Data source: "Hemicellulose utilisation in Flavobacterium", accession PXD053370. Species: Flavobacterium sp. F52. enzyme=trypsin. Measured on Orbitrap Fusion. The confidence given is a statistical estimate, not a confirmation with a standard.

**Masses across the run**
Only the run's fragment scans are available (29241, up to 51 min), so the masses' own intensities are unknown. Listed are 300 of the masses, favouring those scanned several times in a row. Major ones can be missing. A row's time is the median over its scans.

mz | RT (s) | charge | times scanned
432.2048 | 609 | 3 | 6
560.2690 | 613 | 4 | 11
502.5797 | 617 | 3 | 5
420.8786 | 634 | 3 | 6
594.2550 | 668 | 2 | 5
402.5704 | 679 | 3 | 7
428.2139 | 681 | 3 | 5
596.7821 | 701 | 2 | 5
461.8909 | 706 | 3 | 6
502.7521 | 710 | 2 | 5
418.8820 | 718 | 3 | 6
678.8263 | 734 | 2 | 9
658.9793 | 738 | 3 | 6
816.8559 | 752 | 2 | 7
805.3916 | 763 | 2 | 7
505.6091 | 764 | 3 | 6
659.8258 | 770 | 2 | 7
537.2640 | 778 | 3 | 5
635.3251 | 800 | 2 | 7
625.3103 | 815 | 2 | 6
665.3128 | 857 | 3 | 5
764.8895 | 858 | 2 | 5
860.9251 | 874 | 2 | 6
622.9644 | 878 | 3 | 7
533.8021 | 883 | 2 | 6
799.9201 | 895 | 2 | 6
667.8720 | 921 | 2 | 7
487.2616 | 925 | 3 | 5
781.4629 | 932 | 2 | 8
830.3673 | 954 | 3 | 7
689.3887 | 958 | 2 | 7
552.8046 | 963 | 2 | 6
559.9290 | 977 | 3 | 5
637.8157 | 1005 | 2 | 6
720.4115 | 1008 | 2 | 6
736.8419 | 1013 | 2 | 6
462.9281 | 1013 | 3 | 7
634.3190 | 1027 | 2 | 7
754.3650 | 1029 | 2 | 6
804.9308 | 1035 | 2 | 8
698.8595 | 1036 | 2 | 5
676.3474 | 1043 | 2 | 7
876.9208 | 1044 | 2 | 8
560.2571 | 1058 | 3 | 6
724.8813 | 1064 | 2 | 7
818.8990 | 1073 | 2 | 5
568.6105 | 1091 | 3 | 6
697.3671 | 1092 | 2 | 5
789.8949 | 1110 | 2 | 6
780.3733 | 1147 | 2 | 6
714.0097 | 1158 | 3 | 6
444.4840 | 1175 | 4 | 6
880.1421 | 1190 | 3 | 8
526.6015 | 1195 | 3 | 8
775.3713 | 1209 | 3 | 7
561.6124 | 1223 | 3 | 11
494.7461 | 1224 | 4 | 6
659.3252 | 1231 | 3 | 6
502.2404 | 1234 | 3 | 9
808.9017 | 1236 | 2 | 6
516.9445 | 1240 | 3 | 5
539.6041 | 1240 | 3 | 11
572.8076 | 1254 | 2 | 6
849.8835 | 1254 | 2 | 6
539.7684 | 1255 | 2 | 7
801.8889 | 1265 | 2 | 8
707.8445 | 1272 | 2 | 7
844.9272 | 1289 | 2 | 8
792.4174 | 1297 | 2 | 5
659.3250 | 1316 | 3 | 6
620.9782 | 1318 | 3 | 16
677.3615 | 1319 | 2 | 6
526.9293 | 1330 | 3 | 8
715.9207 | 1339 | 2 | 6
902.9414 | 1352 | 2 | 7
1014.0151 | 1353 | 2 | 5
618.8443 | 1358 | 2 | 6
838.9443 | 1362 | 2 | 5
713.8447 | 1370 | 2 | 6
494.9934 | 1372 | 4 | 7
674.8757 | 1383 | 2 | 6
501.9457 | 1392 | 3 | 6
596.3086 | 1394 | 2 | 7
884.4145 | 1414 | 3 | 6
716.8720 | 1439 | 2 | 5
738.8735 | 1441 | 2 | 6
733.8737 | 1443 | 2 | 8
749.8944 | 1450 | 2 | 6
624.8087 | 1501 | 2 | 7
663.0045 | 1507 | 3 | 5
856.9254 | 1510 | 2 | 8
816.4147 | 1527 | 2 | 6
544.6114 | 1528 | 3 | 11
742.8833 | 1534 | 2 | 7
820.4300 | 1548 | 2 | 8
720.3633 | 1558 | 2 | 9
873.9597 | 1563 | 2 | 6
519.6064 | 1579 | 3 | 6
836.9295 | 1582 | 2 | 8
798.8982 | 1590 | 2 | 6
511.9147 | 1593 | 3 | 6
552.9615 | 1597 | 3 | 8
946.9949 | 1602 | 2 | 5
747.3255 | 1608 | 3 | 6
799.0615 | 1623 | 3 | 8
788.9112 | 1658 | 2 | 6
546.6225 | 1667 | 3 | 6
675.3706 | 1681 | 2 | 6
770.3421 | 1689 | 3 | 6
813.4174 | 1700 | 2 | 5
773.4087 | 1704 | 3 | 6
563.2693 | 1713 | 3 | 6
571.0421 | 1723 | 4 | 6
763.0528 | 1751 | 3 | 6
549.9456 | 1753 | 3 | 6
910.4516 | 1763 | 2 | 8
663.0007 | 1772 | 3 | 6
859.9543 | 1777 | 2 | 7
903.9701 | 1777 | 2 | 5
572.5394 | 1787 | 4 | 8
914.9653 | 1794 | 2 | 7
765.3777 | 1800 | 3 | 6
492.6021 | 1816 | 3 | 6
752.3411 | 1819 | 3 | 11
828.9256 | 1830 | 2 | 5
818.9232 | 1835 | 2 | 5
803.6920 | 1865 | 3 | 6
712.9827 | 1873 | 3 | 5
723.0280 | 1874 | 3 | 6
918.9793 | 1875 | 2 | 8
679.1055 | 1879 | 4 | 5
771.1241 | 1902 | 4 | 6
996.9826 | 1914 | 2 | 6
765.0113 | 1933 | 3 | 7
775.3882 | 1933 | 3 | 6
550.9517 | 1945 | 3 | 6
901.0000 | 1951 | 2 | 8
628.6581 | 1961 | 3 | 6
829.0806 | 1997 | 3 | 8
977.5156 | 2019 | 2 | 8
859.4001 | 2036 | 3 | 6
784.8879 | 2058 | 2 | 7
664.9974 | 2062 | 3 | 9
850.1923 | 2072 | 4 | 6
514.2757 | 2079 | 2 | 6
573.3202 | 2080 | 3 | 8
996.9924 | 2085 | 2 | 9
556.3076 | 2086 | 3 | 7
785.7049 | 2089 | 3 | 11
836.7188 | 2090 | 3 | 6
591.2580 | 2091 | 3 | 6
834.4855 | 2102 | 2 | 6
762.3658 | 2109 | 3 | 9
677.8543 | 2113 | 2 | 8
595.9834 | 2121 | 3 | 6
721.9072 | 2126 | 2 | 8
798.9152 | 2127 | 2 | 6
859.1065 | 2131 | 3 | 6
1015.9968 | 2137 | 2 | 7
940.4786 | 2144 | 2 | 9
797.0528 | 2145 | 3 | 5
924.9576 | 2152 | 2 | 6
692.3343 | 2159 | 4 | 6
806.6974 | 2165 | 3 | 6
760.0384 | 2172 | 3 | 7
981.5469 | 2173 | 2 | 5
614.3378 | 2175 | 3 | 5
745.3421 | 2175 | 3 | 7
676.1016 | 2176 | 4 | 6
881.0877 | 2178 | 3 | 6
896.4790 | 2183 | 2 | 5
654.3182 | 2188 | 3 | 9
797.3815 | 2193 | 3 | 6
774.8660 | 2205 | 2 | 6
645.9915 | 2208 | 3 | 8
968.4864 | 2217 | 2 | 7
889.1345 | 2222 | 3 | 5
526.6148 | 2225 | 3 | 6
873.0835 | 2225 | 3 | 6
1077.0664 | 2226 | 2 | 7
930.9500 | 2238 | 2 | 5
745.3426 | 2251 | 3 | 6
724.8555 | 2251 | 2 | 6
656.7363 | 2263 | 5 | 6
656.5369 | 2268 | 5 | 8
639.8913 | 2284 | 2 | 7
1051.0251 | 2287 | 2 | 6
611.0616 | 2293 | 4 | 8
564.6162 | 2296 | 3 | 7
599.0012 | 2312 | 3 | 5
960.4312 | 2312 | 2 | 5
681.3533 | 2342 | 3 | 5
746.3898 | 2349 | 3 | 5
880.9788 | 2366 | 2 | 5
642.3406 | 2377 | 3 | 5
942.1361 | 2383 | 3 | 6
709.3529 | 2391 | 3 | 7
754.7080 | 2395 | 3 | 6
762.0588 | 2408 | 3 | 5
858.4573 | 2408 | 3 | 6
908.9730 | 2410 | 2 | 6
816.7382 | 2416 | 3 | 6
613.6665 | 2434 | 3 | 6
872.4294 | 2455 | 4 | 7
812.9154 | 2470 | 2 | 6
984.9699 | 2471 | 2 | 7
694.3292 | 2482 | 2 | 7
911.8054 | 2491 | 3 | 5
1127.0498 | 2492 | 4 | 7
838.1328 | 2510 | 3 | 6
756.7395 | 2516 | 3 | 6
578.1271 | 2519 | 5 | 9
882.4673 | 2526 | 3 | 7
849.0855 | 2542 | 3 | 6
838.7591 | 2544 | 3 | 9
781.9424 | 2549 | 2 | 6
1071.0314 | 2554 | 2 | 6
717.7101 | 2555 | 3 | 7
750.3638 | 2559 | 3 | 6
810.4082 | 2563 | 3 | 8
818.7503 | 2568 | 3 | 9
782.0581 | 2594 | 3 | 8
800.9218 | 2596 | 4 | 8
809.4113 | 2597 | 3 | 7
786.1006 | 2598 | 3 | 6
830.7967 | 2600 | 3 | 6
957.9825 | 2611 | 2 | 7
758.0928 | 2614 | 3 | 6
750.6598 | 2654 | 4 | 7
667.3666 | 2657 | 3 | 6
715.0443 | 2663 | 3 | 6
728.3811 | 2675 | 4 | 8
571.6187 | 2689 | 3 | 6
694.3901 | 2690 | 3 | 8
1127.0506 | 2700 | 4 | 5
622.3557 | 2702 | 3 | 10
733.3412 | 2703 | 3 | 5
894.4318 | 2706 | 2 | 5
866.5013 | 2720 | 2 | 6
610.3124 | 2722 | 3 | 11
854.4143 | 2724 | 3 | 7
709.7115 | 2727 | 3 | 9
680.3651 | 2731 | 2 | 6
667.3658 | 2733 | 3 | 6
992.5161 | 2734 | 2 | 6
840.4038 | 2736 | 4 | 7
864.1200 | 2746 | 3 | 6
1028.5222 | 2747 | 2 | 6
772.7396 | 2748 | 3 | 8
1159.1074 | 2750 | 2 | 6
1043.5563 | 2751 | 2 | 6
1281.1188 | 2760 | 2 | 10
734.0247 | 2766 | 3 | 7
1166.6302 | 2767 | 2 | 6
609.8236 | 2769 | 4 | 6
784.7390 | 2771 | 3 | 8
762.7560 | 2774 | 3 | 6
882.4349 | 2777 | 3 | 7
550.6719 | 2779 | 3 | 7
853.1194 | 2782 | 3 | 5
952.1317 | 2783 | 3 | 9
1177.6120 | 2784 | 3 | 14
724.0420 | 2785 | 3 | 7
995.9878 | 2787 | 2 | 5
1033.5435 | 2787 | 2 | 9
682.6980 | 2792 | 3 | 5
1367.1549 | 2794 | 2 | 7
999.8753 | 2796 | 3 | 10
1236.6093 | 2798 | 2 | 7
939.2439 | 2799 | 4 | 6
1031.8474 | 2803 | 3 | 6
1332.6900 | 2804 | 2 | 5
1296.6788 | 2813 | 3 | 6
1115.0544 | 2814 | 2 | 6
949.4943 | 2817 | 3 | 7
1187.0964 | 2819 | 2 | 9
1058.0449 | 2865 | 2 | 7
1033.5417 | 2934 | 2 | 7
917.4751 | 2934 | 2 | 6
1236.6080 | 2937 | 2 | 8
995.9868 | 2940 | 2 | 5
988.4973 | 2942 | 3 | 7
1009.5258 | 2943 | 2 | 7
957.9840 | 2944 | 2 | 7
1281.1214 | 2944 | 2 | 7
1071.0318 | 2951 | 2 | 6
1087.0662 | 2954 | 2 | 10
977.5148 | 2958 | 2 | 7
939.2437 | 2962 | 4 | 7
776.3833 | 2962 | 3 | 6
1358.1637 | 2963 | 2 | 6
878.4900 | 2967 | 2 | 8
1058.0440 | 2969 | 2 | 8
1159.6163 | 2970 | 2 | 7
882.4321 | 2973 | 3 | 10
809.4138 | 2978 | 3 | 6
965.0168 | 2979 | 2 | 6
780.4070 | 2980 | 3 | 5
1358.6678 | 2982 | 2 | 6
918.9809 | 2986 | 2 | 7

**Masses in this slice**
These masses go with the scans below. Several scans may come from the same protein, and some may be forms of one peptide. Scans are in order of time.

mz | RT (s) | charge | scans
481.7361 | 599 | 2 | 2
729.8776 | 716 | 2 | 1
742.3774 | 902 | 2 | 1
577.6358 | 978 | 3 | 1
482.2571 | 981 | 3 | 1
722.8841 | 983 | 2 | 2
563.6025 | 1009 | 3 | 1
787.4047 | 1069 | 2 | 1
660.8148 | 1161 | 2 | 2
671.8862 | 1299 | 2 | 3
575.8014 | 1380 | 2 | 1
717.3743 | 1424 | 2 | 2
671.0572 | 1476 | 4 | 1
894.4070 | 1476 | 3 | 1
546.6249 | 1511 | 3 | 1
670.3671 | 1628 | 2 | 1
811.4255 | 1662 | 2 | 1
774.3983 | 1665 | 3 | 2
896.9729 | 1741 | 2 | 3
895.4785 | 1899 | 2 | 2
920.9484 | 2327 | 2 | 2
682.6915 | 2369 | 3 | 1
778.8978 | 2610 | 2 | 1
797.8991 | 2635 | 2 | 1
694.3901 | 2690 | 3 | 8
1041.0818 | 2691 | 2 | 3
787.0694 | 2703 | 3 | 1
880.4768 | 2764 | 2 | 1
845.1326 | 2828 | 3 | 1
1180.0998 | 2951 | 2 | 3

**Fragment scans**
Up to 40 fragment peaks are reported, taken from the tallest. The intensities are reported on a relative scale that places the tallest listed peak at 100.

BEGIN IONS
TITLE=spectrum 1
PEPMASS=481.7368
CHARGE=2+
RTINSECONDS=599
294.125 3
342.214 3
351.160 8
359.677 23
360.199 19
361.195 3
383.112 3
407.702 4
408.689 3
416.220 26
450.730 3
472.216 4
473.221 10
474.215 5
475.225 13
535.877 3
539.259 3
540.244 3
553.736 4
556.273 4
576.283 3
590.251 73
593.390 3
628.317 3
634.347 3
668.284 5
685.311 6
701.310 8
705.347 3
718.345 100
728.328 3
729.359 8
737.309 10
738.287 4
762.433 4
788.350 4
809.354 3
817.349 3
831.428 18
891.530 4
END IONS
Candidates, best first:
- MLKDDQGR (high, 99%)
From: TonB-dependent Receptor Plug Domain protein (BB050_03029, A0AAC9D1N5, Flavobacterium anhuiense)
Assignments: [(351.160, "y6-NH3 2+"), (359.677, "y6 2+"), (360.199, "y3"), (407.702, "y7-NH3 2+"), (416.220, "y7 2+"), (473.221, "prec-NH3 2+"), (475.225, "y4"), (590.251, "y5"), (718.345, "y6"), (788.350, "b7"), (831.428, "y7")]

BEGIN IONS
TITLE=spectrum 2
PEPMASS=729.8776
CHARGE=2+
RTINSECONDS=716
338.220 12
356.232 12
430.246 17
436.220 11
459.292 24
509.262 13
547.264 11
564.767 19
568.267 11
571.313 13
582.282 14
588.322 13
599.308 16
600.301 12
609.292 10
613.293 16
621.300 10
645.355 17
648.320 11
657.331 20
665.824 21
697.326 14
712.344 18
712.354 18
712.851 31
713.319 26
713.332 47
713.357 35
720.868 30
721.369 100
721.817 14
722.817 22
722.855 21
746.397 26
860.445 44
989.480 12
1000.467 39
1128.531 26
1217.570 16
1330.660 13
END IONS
Candidates, best first:
- KLNNENTGEQLAK (high, 99%)
Assignments: [(338.220, "b3-H2O"), (356.232, "b3"), (436.220, "b8 2+"), (459.292, "y4"), (564.767, "b10 2+"), (571.313, "y5-NH3"), (582.282, "b5-NH3"), (599.308, "b5"), (609.292, "y11 2+"), (621.300, "b11 2+"), (645.355, "y6"), (648.320, "b12-NH3 2+"), (665.824, "y12 2+"), (713.357, "b6"), (720.868, "prec-H2O 2+"), (721.369, "prec-NH3 2+"), (746.397, "y7"), (860.445, "y8"), (989.480, "y9"), (1000.467, "b9"), (1128.531, "b10"), (1217.570, "y11"), (1330.660, "y12")]

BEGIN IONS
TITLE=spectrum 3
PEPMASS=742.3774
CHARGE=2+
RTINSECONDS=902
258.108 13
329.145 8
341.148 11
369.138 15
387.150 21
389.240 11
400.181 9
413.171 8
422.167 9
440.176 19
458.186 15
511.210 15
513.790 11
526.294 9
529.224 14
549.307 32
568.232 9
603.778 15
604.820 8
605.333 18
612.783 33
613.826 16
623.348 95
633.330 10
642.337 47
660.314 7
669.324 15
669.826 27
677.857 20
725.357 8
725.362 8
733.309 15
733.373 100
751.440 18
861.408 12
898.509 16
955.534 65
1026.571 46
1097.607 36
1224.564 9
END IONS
Candidates, best first:
- EAGEAAGFKPHELK (high, 99%)
Assignments: [(258.108, "b3"), (329.145, "internal-AGEA"), (369.138, "b4-H2O"), (387.150, "b4"), (389.240, "y3"), (440.176, "b5-H2O"), (458.186, "b5"), (511.210, "b6-H2O"), (513.790, "y9 2+"), (526.294, "y4"), (529.224, "b6"), (549.307, "y10 2+"), (568.232, "b7-H2O"), (603.778, "b12-H2O 2+"), (604.820, "y11-H2O 2+"), (605.333, "y5-H2O"), (612.783, "b12 2+"), (613.826, "y11 2+"), (623.348, "y5"), (633.330, "y12-H2O 2+"), (642.337, "y12 2+"), (660.314, "b13-H2O 2+"), (669.324, "b13 2+"), (677.857, "y13 2+"), (733.309, "b8"), (733.373, "prec-H2O 2+"), (751.440, "y6"), (861.408, "b9"), (898.509, "y7"), (955.534, "y8"), (1026.571, "y9"), (1097.607, "y10"), (1224.564, "b12")]

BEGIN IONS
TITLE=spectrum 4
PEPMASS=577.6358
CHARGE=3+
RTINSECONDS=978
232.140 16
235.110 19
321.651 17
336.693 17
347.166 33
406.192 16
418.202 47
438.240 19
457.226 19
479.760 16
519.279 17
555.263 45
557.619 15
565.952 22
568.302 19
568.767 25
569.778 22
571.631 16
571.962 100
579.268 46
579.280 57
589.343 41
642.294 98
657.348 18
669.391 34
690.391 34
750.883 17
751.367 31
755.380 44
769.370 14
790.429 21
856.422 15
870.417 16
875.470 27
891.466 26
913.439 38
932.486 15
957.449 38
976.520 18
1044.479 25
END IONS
Candidates, best first:
- RIFATTQGTLSHAN[+0.9840]GR (high, 98%)
From: TonB-dependent Receptor Plug Domain protein (BB050_03029, A0AAC9D1N5, Flavobacterium anhuiense)
Assignments: [(232.140, "y2"), (321.651, "y6 2+"), (336.693, "b6-H2O 2+"), (347.166, "y3"), (418.202, "y4"), (438.240, "b8 2+"), (457.226, "y9 2+"), (479.760, "b9-H2O 2+"), (555.263, "y5"), (571.631, "prec-H2O 3+"), (571.962, "prec-NH3 3+"), (589.343, "b5"), (642.294, "y6"), (657.348, "b12 2+"), (690.391, "b6"), (755.380, "y7"), (856.422, "y8"), (875.470, "b8"), (913.439, "y9"), (976.520, "b9")]

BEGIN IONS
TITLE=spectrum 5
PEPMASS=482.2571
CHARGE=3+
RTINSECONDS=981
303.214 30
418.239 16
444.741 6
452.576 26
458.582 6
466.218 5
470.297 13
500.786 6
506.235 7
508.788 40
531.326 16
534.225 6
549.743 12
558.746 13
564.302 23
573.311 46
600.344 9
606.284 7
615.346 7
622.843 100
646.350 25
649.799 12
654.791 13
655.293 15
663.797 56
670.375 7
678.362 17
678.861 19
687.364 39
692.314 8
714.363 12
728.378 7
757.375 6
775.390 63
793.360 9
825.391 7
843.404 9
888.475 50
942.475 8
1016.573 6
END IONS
Candidates, best first:
- AEVEKIEDIDKR (high, 99%)
Assignments: [(303.214, "y2"), (418.239, "y3"), (444.741, "y7 2+"), (458.582, "y11 3+"), (470.297, "internal-VEKI"), (508.788, "y8 2+"), (531.326, "y4"), (564.302, "y9-H2O 2+"), (573.311, "y9 2+"), (622.843, "y10 2+"), (646.350, "y5"), (670.375, "b6"), (678.362, "y11-H2O 2+"), (678.861, "y11-H2O 2+ iso1"), (687.364, "y11 2+"), (757.375, "y6-H2O"), (775.390, "y6"), (888.475, "y7"), (1016.573, "y8")]

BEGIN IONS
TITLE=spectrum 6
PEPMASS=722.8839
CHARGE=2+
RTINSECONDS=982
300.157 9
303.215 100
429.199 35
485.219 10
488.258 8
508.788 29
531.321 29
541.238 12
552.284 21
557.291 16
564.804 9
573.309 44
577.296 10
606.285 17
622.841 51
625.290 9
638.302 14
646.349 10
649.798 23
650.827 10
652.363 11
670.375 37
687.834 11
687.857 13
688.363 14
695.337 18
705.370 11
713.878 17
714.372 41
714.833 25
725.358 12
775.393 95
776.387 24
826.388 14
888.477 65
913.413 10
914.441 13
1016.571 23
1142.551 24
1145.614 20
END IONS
The same neutral mass as scan 5, in a different charge state and at about the same time. Recurring here: scan 5's y4, y5, y6, y7, y8, y8 2+, y9 2+ and y10 2+.
Candidates, best first:
- AEVEKIEDIDKR (high, 99%)
Assignments: [(300.157, "b3"), (303.215, "y2"), (429.199, "b4"), (508.788, "y8 2+"), (531.321, "y4"), (557.291, "b5"), (564.804, "y9-NH3 2+"), (573.309, "y9 2+"), (622.841, "y10 2+"), (646.349, "y5"), (652.363, "b6-H2O"), (670.375, "b6"), (713.878, "prec-H2O 2+"), (714.372, "prec-NH3 2+"), (775.393, "y6"), (888.477, "y7"), (914.441, "b8"), (1016.571, "y8"), (1142.551, "b10"), (1145.614, "y9")]

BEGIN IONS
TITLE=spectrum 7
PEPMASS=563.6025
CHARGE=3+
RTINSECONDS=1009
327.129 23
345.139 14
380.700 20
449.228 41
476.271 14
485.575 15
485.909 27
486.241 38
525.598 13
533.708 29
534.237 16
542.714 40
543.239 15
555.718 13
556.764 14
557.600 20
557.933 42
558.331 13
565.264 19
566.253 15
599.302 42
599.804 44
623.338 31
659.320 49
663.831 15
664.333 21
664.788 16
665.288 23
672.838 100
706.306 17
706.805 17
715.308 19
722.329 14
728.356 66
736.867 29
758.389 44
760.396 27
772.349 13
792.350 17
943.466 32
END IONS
Candidates, best first:
- DTQFGKDHHFDTIK (high, 99%)
Assignments: [(327.129, "b3-H2O"), (345.139, "b3"), (380.700, "y6 2+"), (449.228, "y7 2+"), (476.271, "y4"), (557.600, "prec-H2O 3+"), (557.933, "prec-NH3 3+"), (599.302, "y10 2+"), (599.804, "y10 2+ iso1"), (623.338, "y5"), (663.831, "y11-H2O 2+"), (664.333, "y11-H2O 2+ iso1"), (664.788, "b11 2+"), (665.288, "b11 2+ iso1"), (672.838, "y11 2+"), (706.306, "b12-H2O 2+"), (706.805, "b12-H2O 2+ iso1"), (715.308, "b12 2+"), (728.356, "y12-NH3 2+"), (736.867, "y12 2+"), (760.396, "y6"), (792.350, "b7")]

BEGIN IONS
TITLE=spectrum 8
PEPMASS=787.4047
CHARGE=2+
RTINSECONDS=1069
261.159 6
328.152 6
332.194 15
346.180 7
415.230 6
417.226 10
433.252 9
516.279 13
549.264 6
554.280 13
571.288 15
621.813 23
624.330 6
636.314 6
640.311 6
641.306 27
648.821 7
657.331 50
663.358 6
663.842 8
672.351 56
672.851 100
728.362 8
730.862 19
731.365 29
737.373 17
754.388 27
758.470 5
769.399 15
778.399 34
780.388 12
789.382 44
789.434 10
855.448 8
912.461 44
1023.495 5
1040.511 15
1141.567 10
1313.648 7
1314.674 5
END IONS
Candidates, best first:
- IFATTQGTLSHANGR (high, 99%)
From: TonB-dependent Receptor Plug Domain protein (BB050_03029, A0AAC9D1N5, Flavobacterium anhuiense)
Assignments: [(261.159, "b2"), (332.194, "b3"), (346.180, "y3"), (415.230, "b4-H2O"), (417.226, "y4"), (433.252, "b4"), (516.279, "b5-H2O"), (554.280, "y5"), (571.288, "y11 2+"), (621.813, "y12 2+"), (641.306, "y6"), (648.821, "y13-NH3 2+"), (657.331, "y13 2+"), (730.862, "y14 2+"), (731.365, "y14 2+ iso1"), (737.373, "y7-NH3"), (754.388, "y7"), (778.399, "prec-H2O 2+"), (855.448, "y8"), (912.461, "y9"), (1023.495, "y10-NH3"), (1040.511, "y10"), (1141.567, "y11"), (1313.648, "y13")]

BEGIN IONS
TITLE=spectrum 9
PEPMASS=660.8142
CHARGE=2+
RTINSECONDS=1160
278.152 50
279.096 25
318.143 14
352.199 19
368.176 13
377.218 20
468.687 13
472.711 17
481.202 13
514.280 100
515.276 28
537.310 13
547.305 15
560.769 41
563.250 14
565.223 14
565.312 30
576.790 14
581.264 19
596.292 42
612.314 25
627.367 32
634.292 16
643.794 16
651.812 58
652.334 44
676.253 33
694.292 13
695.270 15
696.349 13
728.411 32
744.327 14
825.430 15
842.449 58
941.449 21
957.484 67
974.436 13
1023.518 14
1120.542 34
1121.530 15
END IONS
Candidates, best first:
- EAYDNTIHVMK (high, 99%)
Assignments: [(278.152, "y2"), (279.096, "internal-YD"), (352.199, "internal-TIH"), (368.176, "internal-HVM"), (377.218, "y3"), (472.711, "b8 2+"), (514.280, "y4"), (560.769, "y9 2+"), (596.292, "y10 2+"), (627.367, "y5"), (651.812, "prec-H2O 2+"), (676.253, "b6-H2O"), (728.411, "y6"), (825.430, "y7-NH3"), (842.449, "y7"), (957.484, "y8"), (1120.542, "y9")]

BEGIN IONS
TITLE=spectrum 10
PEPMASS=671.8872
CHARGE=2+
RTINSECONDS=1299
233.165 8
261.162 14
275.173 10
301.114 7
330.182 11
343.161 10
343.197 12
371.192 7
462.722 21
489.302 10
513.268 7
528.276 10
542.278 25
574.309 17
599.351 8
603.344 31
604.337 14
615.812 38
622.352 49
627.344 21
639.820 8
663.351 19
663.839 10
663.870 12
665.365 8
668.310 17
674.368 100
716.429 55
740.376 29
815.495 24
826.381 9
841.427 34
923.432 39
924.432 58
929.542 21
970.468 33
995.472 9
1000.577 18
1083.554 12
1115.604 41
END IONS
Candidates, best first:
- VKDANVINTIAGK (high, 99%)
From: TonB-dependent Receptor Plug Domain protein (BB050_03029, A0AAC9D1N5, Flavobacterium anhuiense)
Assignments: [(275.173, "y3"), (301.114, "internal-DAN"), (343.197, "b3"), (489.302, "y5"), (528.276, "b5"), (599.351, "a6"), (603.344, "y6"), (622.352, "y12 2+"), (627.344, "b6"), (716.429, "y7"), (815.495, "y8"), (929.542, "y9"), (1000.577, "y10"), (1115.604, "y11")]

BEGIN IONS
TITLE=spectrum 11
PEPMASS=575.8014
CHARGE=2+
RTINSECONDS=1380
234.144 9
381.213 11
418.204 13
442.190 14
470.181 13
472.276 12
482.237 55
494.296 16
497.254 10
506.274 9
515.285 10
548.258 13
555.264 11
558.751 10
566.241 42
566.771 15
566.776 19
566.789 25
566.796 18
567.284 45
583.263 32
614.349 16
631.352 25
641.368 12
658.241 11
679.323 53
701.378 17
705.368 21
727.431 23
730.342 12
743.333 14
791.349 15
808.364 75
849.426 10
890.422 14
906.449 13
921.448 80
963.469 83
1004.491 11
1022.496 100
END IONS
Candidates, best first:
- KTIELMMER (high, 99%)
Assignments: [(472.276, "b4"), (566.241, "y4"), (566.796, "prec-H2O 2+"), (567.284, "prec-NH3 2+"), (679.323, "y5"), (808.364, "y6"), (921.448, "y7"), (1004.491, "y8-H2O"), (1022.496, "y8")]
Probably co-isolated: GMGGSMHIFSK, charge 2, m/z 576.27; its peaks: y2 234.144, y3 381.213, y4 494.296, y5 631.352, b7 658.241, y7 849.426, y8 906.449, y9 963.469

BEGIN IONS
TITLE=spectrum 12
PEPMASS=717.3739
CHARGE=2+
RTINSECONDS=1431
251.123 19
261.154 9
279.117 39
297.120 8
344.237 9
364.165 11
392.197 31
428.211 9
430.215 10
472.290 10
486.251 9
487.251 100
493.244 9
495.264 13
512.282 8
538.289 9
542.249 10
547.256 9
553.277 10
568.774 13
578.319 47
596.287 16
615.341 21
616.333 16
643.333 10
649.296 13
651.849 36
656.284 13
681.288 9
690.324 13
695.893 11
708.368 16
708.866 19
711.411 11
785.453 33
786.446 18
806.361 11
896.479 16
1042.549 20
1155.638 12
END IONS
Candidates, best first:
- MFLEQGIKPENK (high, 99%)
From: Abortive infection protein (NU08_0340, A0A444W544, Flavobacterium anhuiense)
Assignments: [(251.123, "a2"), (261.154, "y2"), (279.117, "b2"), (392.197, "b3"), (428.211, "internal-LEQG"), (487.251, "y4"), (578.319, "y10 2+"), (615.341, "y5"), (643.333, "y11-NH3 2+"), (649.296, "b5"), (651.849, "y11 2+"), (708.368, "prec-H2O 2+"), (708.866, "prec-NH3 2+"), (711.411, "y6-NH3"), (785.453, "y7"), (896.479, "y8-NH3"), (1042.549, "y9"), (1155.638, "y10")]

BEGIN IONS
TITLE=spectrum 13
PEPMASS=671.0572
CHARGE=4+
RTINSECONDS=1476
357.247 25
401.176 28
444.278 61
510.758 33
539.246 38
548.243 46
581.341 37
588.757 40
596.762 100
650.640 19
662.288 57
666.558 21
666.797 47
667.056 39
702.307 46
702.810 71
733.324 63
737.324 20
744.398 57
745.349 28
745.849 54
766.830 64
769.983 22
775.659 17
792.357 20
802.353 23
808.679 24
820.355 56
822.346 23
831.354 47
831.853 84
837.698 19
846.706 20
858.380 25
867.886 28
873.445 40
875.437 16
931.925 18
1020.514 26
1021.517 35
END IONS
Candidates, best first:
- RDEFNASKEDPNEEFEYHSPLK (high, 99%)
Assignments: [(357.247, "y3"), (401.176, "b3"), (444.278, "y4"), (510.758, "y8 2+"), (539.246, "b9 2+"), (548.243, "b4"), (581.341, "y5"), (596.762, "b10 2+"), (662.288, "b5"), (666.558, "prec-H2O 4+"), (666.797, "prec-NH3 4+"), (702.307, "b12 2+"), (702.810, "b12 2+ iso1"), (733.324, "b6"), (744.398, "y6"), (745.349, "y12 2+"), (766.830, "b13 2+"), (775.659, "b19 3+"), (792.357, "a7"), (802.353, "b7-H2O"), (820.355, "b7"), (822.346, "b14-H2O 2+"), (831.354, "b14 2+"), (831.853, "b14 2+ iso1"), (858.380, "y14-H2O 2+"), (873.445, "y7"), (1020.514, "y8")]

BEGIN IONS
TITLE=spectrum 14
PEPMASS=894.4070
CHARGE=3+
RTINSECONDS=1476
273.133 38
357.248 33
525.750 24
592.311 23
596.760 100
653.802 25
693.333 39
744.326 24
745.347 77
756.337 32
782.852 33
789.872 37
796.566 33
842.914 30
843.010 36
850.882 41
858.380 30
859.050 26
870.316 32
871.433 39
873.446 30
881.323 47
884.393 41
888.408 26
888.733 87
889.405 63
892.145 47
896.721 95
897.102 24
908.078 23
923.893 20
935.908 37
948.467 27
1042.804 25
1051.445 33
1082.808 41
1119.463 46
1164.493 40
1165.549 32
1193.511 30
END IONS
Same neutral mass as scan 13, at another charge and at about the same time. The peaks in common include that scan's b10 2+, y3, y7 and y12 2+.
Candidates, best first:
- RDEFNASKEDPNEEFEYHSPLK (low, 60%)
- anything else (low, 40%)
Assignments: [(357.248, "y3"), (596.760, "b10 2+"), (745.347, "y12 2+"), (858.380, "y14-H2O 2+"), (873.446, "y7"), (888.408, "prec-H2O 3+"), (888.733, "prec-NH3 3+"), (1119.463, "b18 2+")]

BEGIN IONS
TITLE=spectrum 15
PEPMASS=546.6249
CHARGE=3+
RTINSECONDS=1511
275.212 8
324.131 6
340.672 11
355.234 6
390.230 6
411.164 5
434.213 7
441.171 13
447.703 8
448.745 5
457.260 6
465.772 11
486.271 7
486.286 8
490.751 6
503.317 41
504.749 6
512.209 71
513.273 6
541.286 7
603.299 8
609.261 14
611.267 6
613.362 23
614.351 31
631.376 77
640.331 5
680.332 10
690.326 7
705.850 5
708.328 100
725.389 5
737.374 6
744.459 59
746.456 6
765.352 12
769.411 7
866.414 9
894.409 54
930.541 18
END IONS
Candidates, best first:
- TSDHAPVWIQIDKK (high, 99%)
Assignments: [(324.131, "internal-DHA"), (355.234, "internal-IQI"), (390.230, "y3"), (411.164, "internal-SDHA"), (441.171, "b4"), (447.703, "b8 2+"), (457.260, "y7-NH3 2+"), (465.772, "y7 2+"), (486.286, "y4-NH3"), (503.317, "y4"), (512.209, "b5"), (609.261, "b6"), (613.362, "y5-H2O"), (614.351, "y5-NH3"), (631.376, "y5"), (680.332, "a7"), (690.326, "b7-H2O"), (708.328, "b7"), (725.389, "y12 2+"), (737.374, "b13-H2O 2+"), (744.459, "y6"), (866.414, "a8"), (894.409, "b8"), (930.541, "y7")]

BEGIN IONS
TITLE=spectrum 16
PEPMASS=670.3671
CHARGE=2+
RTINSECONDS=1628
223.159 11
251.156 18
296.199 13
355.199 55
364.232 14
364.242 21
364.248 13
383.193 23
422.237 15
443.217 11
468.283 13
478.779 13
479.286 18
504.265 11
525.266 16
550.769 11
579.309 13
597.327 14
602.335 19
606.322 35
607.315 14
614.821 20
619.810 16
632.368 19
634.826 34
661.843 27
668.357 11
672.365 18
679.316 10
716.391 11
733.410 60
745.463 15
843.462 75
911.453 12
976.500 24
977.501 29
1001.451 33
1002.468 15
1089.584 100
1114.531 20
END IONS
Candidates, best first:
- HILAGDFRPWK (fairly high, 90%)
From: Queuine tRNA-ribosyltransferase (tgt, A0ABY0M4W4, Flavobacterium anhuiense)
Assignments: [(223.159, "a2"), (364.232, "b3"), (504.265, "b9 2+"), (607.315, "b6"), (661.843, "prec-NH3 2+"), (716.391, "y5-NH3"), (733.410, "y5"), (976.500, "y8"), (977.501, "y8 iso1"), (1089.584, "y9")]

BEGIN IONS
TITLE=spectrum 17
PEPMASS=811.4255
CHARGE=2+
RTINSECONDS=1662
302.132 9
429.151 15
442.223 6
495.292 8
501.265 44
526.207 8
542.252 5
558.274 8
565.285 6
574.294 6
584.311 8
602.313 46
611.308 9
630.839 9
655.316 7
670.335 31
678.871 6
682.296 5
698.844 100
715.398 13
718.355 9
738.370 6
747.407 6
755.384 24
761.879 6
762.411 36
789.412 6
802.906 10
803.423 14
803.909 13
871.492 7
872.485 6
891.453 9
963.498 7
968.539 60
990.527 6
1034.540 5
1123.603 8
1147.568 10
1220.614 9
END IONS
Candidates, best first:
- FVDLNAAGSAKPFER (medium, 65%)
- QARAMVTIYGLNER (very low, 15%)
- anything else (very low, 20%)
More than one peptide fits the precursor and some of the fragments.
Assignments, assuming the first: [(565.285, "y11-H2O 2+"), (574.294, "y11 2+"), (630.839, "y12 2+"), (747.407, "y6"), (802.906, "prec-NH3 2+"), (891.453, "y8"), (1147.568, "y11")]

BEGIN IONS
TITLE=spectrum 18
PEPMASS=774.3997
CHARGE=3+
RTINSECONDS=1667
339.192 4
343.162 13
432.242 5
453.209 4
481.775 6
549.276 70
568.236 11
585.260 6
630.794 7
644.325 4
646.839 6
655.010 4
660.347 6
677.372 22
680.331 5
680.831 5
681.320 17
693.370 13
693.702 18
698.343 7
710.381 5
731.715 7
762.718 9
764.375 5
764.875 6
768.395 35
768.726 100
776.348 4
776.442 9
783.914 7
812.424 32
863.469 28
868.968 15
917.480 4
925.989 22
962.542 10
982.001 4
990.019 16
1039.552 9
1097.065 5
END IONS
Candidates, best first:
- QDVQNLGFKDDVVSVKPGYGR (high, 99%)
From: Large ribosomal subunit protein bL9 (rplI, A0A444VSQ4, Flavobacterium anhuiense)
Assignments: [(339.192, "y6 2+"), (343.162, "b3"), (432.242, "y8 2+"), (453.209, "b4-H2O"), (481.775, "y9 2+"), (549.276, "y5"), (568.236, "b5-NH3"), (585.260, "b5"), (630.794, "b11 2+"), (660.347, "y6-NH3"), (677.372, "y6"), (680.331, "b12 2+"), (680.831, "b12 2+ iso1"), (681.320, "b6-NH3"), (693.370, "y19 3+"), (693.702, "y19 3+ iso1"), (698.343, "b6"), (710.381, "y13 2+"), (731.715, "y20 3+"), (764.375, "b14-H2O 2+"), (764.875, "b14-NH3 2+"), (768.395, "prec-H2O 3+"), (768.726, "prec-NH3 3+"), (776.442, "y7"), (783.914, "y14 2+"), (812.424, "y15 2+"), (863.469, "y8"), (868.968, "y16 2+"), (917.480, "y17-NH3 2+"), (925.989, "y17 2+"), (962.542, "y9"), (990.019, "y18 2+"), (1039.552, "y19 2+"), (1097.065, "y20 2+")]

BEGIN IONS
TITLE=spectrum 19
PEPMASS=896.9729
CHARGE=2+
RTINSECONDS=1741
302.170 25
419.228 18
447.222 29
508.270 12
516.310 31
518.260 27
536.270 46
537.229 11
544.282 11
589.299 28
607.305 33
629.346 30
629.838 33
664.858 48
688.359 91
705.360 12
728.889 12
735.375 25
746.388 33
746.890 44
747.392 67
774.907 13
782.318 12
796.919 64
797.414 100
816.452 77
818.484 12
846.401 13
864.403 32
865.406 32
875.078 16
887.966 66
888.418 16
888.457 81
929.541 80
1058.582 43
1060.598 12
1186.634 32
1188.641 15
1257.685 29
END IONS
Candidates, best first:
- SLTYAAQELKGDELVR (high, 99%)
From: TonB-dependent Receptor Plug Domain protein (BB050_03029, A0AAC9D1N5, Flavobacterium anhuiense)
Assignments: [(302.170, "b3"), (447.222, "b4-H2O"), (516.310, "y4"), (518.260, "b5-H2O"), (536.270, "b5"), (544.282, "b10-H2O 2+"), (589.299, "b6-H2O"), (607.305, "b6"), (629.346, "y11 2+"), (664.858, "y12 2+"), (688.359, "y6"), (735.375, "b7"), (746.388, "y13 2+"), (746.890, "y13 2+ iso1"), (747.392, "y13 2+ iso2"), (796.919, "y14 2+"), (816.452, "y7"), (846.401, "b8-H2O"), (864.403, "b8"), (865.406, "b8 iso1"), (887.966, "prec-H2O 2+"), (888.457, "prec-NH3 2+"), (929.541, "y8"), (1058.582, "y9"), (1186.634, "y10"), (1257.685, "y11")]

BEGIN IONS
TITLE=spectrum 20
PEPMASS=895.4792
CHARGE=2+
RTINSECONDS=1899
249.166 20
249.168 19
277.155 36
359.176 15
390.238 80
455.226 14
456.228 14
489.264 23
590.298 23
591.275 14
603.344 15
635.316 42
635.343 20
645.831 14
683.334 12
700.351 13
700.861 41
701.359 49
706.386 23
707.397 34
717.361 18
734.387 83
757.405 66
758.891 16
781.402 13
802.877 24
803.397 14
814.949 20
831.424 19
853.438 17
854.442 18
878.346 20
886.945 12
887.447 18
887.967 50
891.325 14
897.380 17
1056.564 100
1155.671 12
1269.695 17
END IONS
Candidates, best first:
- YILMNVPNDKIDAVGK (fairly high, 90%)
Assignments: [(277.155, "b2"), (359.176, "internal-LMN"), (390.238, "b3"), (455.226, "internal-PNDK"), (489.264, "y5"), (635.316, "b5"), (635.343, "y12 2+"), (683.334, "internal-PNDKID"), (700.351, "b12-NH3 2+"), (700.861, "y13 2+"), (701.359, "y13 2+ iso1"), (717.361, "b6-NH3"), (734.387, "b6"), (757.405, "y14 2+"), (1056.564, "y10"), (1269.695, "y12")]

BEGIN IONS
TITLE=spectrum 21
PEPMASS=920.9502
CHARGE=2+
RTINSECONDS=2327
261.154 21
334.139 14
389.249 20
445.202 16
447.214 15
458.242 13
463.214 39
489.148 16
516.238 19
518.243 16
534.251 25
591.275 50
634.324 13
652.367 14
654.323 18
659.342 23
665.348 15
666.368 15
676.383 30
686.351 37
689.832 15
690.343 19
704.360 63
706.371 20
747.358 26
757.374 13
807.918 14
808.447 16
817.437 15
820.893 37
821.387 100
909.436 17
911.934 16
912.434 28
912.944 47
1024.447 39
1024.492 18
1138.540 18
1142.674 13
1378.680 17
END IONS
Candidates, best first:
- SLFDAGLIDEDEFKNK (high, 99%)
Assignments: [(261.154, "y2"), (334.139, "internal-FDA"), (389.249, "y3"), (445.202, "b4-H2O"), (463.214, "b4"), (516.238, "b5-H2O"), (534.251, "b5"), (591.275, "b6"), (654.323, "y11 2+"), (686.351, "b7-H2O"), (704.360, "b7"), (747.358, "y13 2+"), (817.437, "b8"), (820.893, "y14 2+"), (909.436, "y7"), (911.934, "prec-H2O 2+"), (912.434, "prec-NH3 2+"), (912.944, "prec-NH3 2+ iso1"), (1024.447, "y8"), (1378.680, "y12")]

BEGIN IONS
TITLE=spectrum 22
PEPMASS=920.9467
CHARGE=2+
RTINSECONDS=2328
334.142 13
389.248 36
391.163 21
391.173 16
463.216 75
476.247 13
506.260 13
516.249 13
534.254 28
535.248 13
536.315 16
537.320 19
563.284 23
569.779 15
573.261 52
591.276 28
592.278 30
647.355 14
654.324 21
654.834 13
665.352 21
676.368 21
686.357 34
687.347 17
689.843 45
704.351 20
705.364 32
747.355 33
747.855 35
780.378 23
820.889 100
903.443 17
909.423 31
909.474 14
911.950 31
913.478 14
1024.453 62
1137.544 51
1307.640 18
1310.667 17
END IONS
Same precursor as scan 21 and at about the same time. The peaks in common include that scan's b6, b7, y3, y7, y8, y11 2+, y13 2+ and y14 2+.
Candidates, best first:
- SLFDAGLIDEDEFKNK (high, 99%)
Assignments: [(389.248, "y3"), (463.216, "b4"), (506.260, "a5"), (534.254, "b5"), (536.315, "y4"), (573.261, "b6-H2O"), (591.276, "b6"), (654.324, "y11 2+"), (665.352, "y5"), (689.843, "y12 2+"), (704.351, "b7"), (747.355, "y13 2+"), (747.855, "y13 2+ iso1"), (780.378, "y6"), (820.889, "y14 2+"), (909.423, "y7"), (911.950, "prec-H2O 2+"), (1024.453, "y8"), (1137.544, "y9"), (1307.640, "y11")]

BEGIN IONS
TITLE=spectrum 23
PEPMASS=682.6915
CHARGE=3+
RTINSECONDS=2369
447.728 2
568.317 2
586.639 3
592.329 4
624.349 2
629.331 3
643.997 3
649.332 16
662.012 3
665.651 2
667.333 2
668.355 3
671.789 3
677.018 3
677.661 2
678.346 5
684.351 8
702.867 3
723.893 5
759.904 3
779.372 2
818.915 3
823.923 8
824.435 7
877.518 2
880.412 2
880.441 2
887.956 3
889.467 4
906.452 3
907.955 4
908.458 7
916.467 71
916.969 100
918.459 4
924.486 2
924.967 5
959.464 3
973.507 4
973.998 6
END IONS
Candidates, best first:
- TIGQELFNHEFVNSALVK (fairly high, 90%)
Assignments: [(629.331, "y11 2+"), (677.018, "prec-NH3 3+"), (702.867, "y12 2+"), (823.923, "y14 2+"), (877.518, "y8"), (887.956, "y15 2+"), (907.955, "y16-NH3 2+"), (908.458, "y16-NH3 2+ iso1"), (916.467, "y16 2+"), (916.969, "y16 2+ iso1")]

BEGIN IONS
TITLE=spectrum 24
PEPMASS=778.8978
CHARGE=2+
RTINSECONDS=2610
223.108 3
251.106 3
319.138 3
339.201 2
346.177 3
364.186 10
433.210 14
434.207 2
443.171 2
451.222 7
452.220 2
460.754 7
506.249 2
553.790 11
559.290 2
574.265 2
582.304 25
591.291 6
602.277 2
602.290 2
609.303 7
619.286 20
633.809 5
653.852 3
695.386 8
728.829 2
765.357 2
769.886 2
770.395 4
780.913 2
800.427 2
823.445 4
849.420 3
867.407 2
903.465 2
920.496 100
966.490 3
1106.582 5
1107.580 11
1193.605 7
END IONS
Candidates, best first:
- SYLSWPQLPYFR (high, 99%)
From: Signal peptidase I (lepB, A0AAC9D2T8, Flavobacterium anhuiense)
Assignments: [(223.108, "a2"), (251.106, "b2"), (339.201, "internal-PQL"), (346.177, "b3-H2O"), (364.186, "b3"), (433.210, "b4-H2O"), (451.222, "b4"), (460.754, "y7 2+"), (553.790, "y8 2+"), (582.304, "y4"), (619.286, "b5-H2O"), (653.852, "y10 2+"), (695.386, "y5"), (769.886, "prec-H2O 2+"), (770.395, "prec-NH3 2+"), (823.445, "y6"), (903.465, "y7-NH3"), (920.496, "y7"), (1106.582, "y8"), (1193.605, "y9")]

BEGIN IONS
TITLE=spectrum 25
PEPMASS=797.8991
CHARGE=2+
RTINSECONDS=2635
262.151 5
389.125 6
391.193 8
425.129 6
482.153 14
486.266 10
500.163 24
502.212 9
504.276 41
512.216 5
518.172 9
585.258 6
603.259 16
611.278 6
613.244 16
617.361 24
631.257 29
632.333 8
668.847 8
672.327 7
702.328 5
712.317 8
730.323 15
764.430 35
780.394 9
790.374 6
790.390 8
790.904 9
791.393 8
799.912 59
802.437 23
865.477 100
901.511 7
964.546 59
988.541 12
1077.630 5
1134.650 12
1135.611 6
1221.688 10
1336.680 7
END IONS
Candidates, best first:
- EDESGLVTFILESR (high, 99%)
Assignments: [(262.151, "y2"), (391.193, "y3"), (486.266, "y4-H2O"), (500.163, "b5-H2O"), (504.276, "y4"), (518.172, "b5"), (603.259, "a6"), (613.244, "b6-H2O"), (617.361, "y5"), (631.257, "b6"), (702.328, "a7"), (712.317, "b7-H2O"), (730.323, "b7"), (764.430, "y6"), (865.477, "y7"), (964.546, "y8"), (1077.630, "y9"), (1134.650, "y10"), (1221.688, "y11")]

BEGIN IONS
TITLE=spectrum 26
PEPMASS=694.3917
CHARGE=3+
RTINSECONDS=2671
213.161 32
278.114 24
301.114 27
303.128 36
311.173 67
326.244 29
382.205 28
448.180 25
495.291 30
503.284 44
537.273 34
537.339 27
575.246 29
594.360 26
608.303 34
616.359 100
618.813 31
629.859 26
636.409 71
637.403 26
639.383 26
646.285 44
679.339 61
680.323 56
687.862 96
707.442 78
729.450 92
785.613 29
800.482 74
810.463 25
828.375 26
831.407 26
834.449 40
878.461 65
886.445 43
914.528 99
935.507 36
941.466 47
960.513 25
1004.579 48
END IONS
Candidates, best first:
- IVIPNVAPEAYNALLNLEK (high, 99%)
From: Alkylhydroperoxidase (NU08_3315, A0A444VWA2, Flavobacterium anhuiense)
Assignments: [(213.161, "b2"), (278.114, "internal-YN"), (311.173, "internal-PNV"), (326.244, "b3"), (382.205, "internal-PNVA"), (503.284, "y4"), (537.339, "b5"), (575.246, "internal-PEAYN"), (608.303, "internal-PNVAPE"), (616.359, "y5"), (636.409, "b6"), (646.285, "internal-PEAYNA"), (687.862, "y12 2+"), (707.442, "b7"), (729.450, "y6"), (800.482, "y7"), (878.461, "y16 2+"), (914.528, "y8"), (1004.579, "b10")]

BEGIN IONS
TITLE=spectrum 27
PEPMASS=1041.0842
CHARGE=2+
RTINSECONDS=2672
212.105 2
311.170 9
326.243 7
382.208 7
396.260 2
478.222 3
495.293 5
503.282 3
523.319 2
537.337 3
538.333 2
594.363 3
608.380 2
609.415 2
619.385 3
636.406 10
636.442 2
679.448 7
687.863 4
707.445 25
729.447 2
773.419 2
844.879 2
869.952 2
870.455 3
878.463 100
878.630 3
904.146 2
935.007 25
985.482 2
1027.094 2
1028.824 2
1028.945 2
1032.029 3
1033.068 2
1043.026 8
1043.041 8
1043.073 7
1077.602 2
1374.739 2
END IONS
Same neutral mass as scan 26, at another charge and at about the same time. The peaks in common include scan 26's b3, b5, b6, b7, y4, y6, y12 2+ and y16 2+.
Candidates, best first:
- IVIPNVAPEAYNALLNLEK (fairly high, 90%)
From: Alkylhydroperoxidase (NU08_3315, A0A444VWA2, Flavobacterium anhuiense)
Assignments: [(311.170, "internal-PNV"), (326.243, "b3"), (382.208, "internal-PNVA"), (503.282, "y4"), (537.337, "b5"), (619.385, "b6-NH3"), (636.406, "b6"), (679.448, "a7"), (687.863, "y12 2+"), (707.445, "b7"), (729.447, "y6"), (869.952, "y16-NH3 2+"), (870.455, "y16-NH3 2+ iso1"), (878.463, "y16 2+"), (935.007, "y17 2+"), (1077.602, "y9"), (1374.739, "y12")]

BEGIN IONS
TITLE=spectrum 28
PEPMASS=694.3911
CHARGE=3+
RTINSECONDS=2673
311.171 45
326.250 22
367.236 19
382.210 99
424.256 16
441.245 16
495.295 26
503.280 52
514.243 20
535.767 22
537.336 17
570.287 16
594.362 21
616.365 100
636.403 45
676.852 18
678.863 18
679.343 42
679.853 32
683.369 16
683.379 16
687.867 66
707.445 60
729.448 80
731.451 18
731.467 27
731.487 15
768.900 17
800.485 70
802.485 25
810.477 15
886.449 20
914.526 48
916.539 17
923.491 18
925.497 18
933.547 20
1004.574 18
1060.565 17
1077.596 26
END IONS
The same precursor as scan 26 and at about the same time. Recurring here: scan 26's b7, b10, y4, y5, y6, y7, y8 and y12 2+.
Candidates, best first:
- IVIPNVAPEAYNALLNLEK (high, 99%)
From: Alkylhydroperoxidase (NU08_3315, A0A444VWA2, Flavobacterium anhuiense)
Assignments: [(311.171, "internal-PNV"), (326.250, "b3"), (382.210, "internal-PNVA"), (424.256, "internal-VIPN"), (503.280, "y4"), (537.336, "b5"), (616.365, "y5"), (636.403, "b6"), (678.863, "y12-H2O 2+"), (679.343, "y12-NH3 2+"), (687.867, "y12 2+"), (707.445, "b7"), (729.448, "y6"), (800.485, "y7"), (914.526, "y8"), (933.547, "b9"), (1004.574, "b10"), (1060.565, "y9-NH3"), (1077.596, "y9")]

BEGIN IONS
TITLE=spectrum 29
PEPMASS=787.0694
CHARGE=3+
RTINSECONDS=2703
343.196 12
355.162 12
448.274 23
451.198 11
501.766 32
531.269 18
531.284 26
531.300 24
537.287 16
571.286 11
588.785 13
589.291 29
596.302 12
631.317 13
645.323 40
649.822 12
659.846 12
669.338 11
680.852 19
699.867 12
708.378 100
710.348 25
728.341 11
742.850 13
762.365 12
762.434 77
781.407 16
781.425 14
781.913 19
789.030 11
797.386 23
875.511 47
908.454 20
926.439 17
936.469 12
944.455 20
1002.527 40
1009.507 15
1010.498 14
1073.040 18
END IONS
Candidates, best first:
- TIQFGYSFPQEWINSISLTK (high, 99%)
Assignments: [(343.196, "b3"), (355.162, "internal-PQE"), (448.274, "y4"), (531.300, "y9 2+"), (659.846, "y11 2+"), (699.867, "y12-NH3 2+"), (708.378, "y12 2+"), (710.348, "b6"), (762.434, "y7"), (781.407, "prec-NH3 3+"), (781.913, "y13 2+"), (797.386, "b7"), (875.511, "y8"), (926.439, "b8-H2O"), (944.455, "b8"), (1073.040, "y18 2+")]

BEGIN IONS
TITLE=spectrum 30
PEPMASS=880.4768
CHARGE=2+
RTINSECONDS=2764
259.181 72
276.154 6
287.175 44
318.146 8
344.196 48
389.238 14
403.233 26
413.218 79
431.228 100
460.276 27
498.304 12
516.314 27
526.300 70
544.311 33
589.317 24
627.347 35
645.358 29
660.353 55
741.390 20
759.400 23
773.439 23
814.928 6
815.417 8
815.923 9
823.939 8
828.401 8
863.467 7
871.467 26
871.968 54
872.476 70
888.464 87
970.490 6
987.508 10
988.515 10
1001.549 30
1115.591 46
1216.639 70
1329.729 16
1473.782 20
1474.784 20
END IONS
Candidates, best first:
- [+26.0157]-LFGSITNIDIAEALEK (fairly high, 90%)
From: Large ribosomal subunit protein bL9 (rplI, A0A444VSQ4, Flavobacterium anhuiense)
Assignments: [(259.181, "a2"), (276.154, "y2"), (287.175, "b2"), (344.196, "b3"), (389.238, "y3"), (403.233, "a4"), (413.218, "b4-H2O"), (431.228, "b4"), (460.276, "y4"), (516.314, "a5"), (526.300, "b5-H2O"), (544.311, "b5"), (589.317, "y5"), (627.347, "b6-H2O"), (645.358, "b6"), (660.353, "y6"), (741.390, "b7-H2O"), (759.400, "b7"), (773.439, "y7"), (871.467, "prec-H2O 2+"), (871.968, "prec-NH3 2+"), (872.476, "b8"), (888.464, "y8"), (970.490, "b9-NH3"), (987.508, "b9"), (988.515, "b9 iso1"), (1001.549, "y9"), (1115.591, "y10"), (1216.639, "y11"), (1329.729, "y12"), (1473.782, "y14"), (1474.784, "y14 iso1")]

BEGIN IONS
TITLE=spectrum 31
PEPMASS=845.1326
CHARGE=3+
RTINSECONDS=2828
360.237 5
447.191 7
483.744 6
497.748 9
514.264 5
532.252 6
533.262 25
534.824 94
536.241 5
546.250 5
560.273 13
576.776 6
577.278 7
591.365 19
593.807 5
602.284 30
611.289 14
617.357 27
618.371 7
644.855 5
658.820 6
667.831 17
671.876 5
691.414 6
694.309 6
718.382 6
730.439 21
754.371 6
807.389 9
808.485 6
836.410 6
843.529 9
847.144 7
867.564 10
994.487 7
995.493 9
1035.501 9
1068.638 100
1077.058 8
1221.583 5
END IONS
Candidates, best first:
- FGLSSTASSGVASSLIPQILGSLVNK (fairly high, 90%)
Assignments: [(534.824, "y10 2+"), (591.365, "y11 2+"), (617.357, "y6"), (691.414, "y13 2+"), (730.439, "y7"), (843.529, "y8"), (994.487, "b11"), (995.493, "b11 iso1"), (1068.638, "y10"), (1221.583, "b14-H2O")]

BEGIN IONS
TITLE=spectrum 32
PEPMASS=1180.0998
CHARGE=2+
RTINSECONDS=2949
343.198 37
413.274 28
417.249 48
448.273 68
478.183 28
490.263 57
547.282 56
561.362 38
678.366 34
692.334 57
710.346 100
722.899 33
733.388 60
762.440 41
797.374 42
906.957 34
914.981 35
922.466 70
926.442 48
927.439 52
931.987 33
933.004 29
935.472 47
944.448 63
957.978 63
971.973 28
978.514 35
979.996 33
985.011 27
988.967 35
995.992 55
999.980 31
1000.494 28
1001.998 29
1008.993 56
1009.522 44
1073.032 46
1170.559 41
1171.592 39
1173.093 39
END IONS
The same neutral mass as scan 29, at another charge, but 4 min later. Shared peaks include that scan's b3, b6, b7, b8, y4, y7 and y18 2+.
Candidates, best first:
- TIQFGYSFPQEWINSISLTK (high, 99%)
Assignments: [(343.198, "b3"), (448.273, "y4"), (490.263, "b4"), (547.282, "b5"), (561.362, "y5"), (692.334, "b6-H2O"), (710.346, "b6"), (762.440, "y7"), (797.374, "b7"), (906.957, "y15 2+"), (926.442, "b8-H2O"), (927.439, "b8-NH3"), (935.472, "y16 2+"), (944.448, "b8"), (999.980, "y17-H2O 2+"), (1000.494, "y17-NH3 2+"), (1008.993, "y17 2+"), (1073.032, "y18 2+"), (1171.592, "prec-NH3 2+")]

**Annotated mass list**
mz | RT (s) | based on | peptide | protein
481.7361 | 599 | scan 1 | MLKDDQGR | TonB-dependent Receptor Plug Domain protein (A0AAC9D1N5)
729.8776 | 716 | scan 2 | KLNNENTGEQLAK | -
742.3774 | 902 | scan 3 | EAGEAAGFKPHELK | -
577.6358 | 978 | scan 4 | RIFATTQGTLSHAN[+0.9840]GR | TonB-dependent Receptor Plug Domain protein (A0AAC9D1N5)
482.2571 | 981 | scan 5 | AEVEKIEDIDKR | -
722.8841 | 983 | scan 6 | AEVEKIEDIDKR | -
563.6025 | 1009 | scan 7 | DTQFGKDHHFDTIK | -
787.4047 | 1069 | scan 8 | IFATTQGTLSHANGR | TonB-dependent Receptor Plug Domain protein (A0AAC9D1N5)
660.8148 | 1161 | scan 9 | EAYDNTIHVMK | -
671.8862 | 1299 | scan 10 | VKDANVINTIAGK | TonB-dependent Receptor Plug Domain protein (A0AAC9D1N5)
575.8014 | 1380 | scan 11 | KTIELMMER | -
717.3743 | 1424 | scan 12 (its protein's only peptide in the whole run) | MFLEQGIKPENK | Abortive infection protein (A0A444W544) (rests on one peptide)
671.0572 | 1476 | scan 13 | RDEFNASKEDPNEEFEYHSPLK | -
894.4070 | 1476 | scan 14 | RDEFNASKEDPNEEFEYHSPLK (uncertain) | -
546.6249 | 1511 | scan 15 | TSDHAPVWIQIDKK | -
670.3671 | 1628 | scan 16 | HILAGDFRPWK | tgt
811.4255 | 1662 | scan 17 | FVDLNAAGSAKPFER (uncertain) | -
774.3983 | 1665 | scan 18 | QDVQNLGFKDDVVSVKPGYGR | rplI
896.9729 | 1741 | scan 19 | SLTYAAQELKGDELVR | TonB-dependent Receptor Plug Domain protein (A0AAC9D1N5)
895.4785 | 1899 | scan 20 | YILMNVPNDKIDAVGK | -
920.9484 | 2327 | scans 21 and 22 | SLFDAGLIDEDEFKNK | -
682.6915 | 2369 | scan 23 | TIGQELFNHEFVNSALVK | -
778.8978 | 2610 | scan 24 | SYLSWPQLPYFR | lepB
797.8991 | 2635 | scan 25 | EDESGLVTFILESR | -
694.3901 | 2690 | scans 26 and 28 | IVIPNVAPEAYNALLNLEK | Alkylhydroperoxidase (A0A444VWA2)
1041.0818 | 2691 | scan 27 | IVIPNVAPEAYNALLNLEK | Alkylhydroperoxidase (A0A444VWA2)
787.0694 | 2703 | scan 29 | TIQFGYSFPQEWINSISLTK | -
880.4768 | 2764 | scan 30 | [+26.0157]-LFGSITNIDIAEALEK | rplI
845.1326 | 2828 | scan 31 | FGLSSTASSGVASSLIPQILGSLVNK | -
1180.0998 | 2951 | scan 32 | TIQFGYSFPQEWINSISLTK | -

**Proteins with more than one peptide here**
- Scans 1, 4, 8, 10 and 19: 5 peptides of TonB-dependent Receptor Plug Domain protein (BB050_03029, A0AAC9D1N5, Flavobacterium anhuiense). These scans cover residues 116-144, 476-491 and 811-818 of its 1010 residues.
- Scans 18 and 30: 2 peptides of Large ribosomal subunit protein bL9 (rplI, A0A444VSQ4, Flavobacterium anhuiense). These scans cover residues 7-27 and 88-103 of its 146 residues.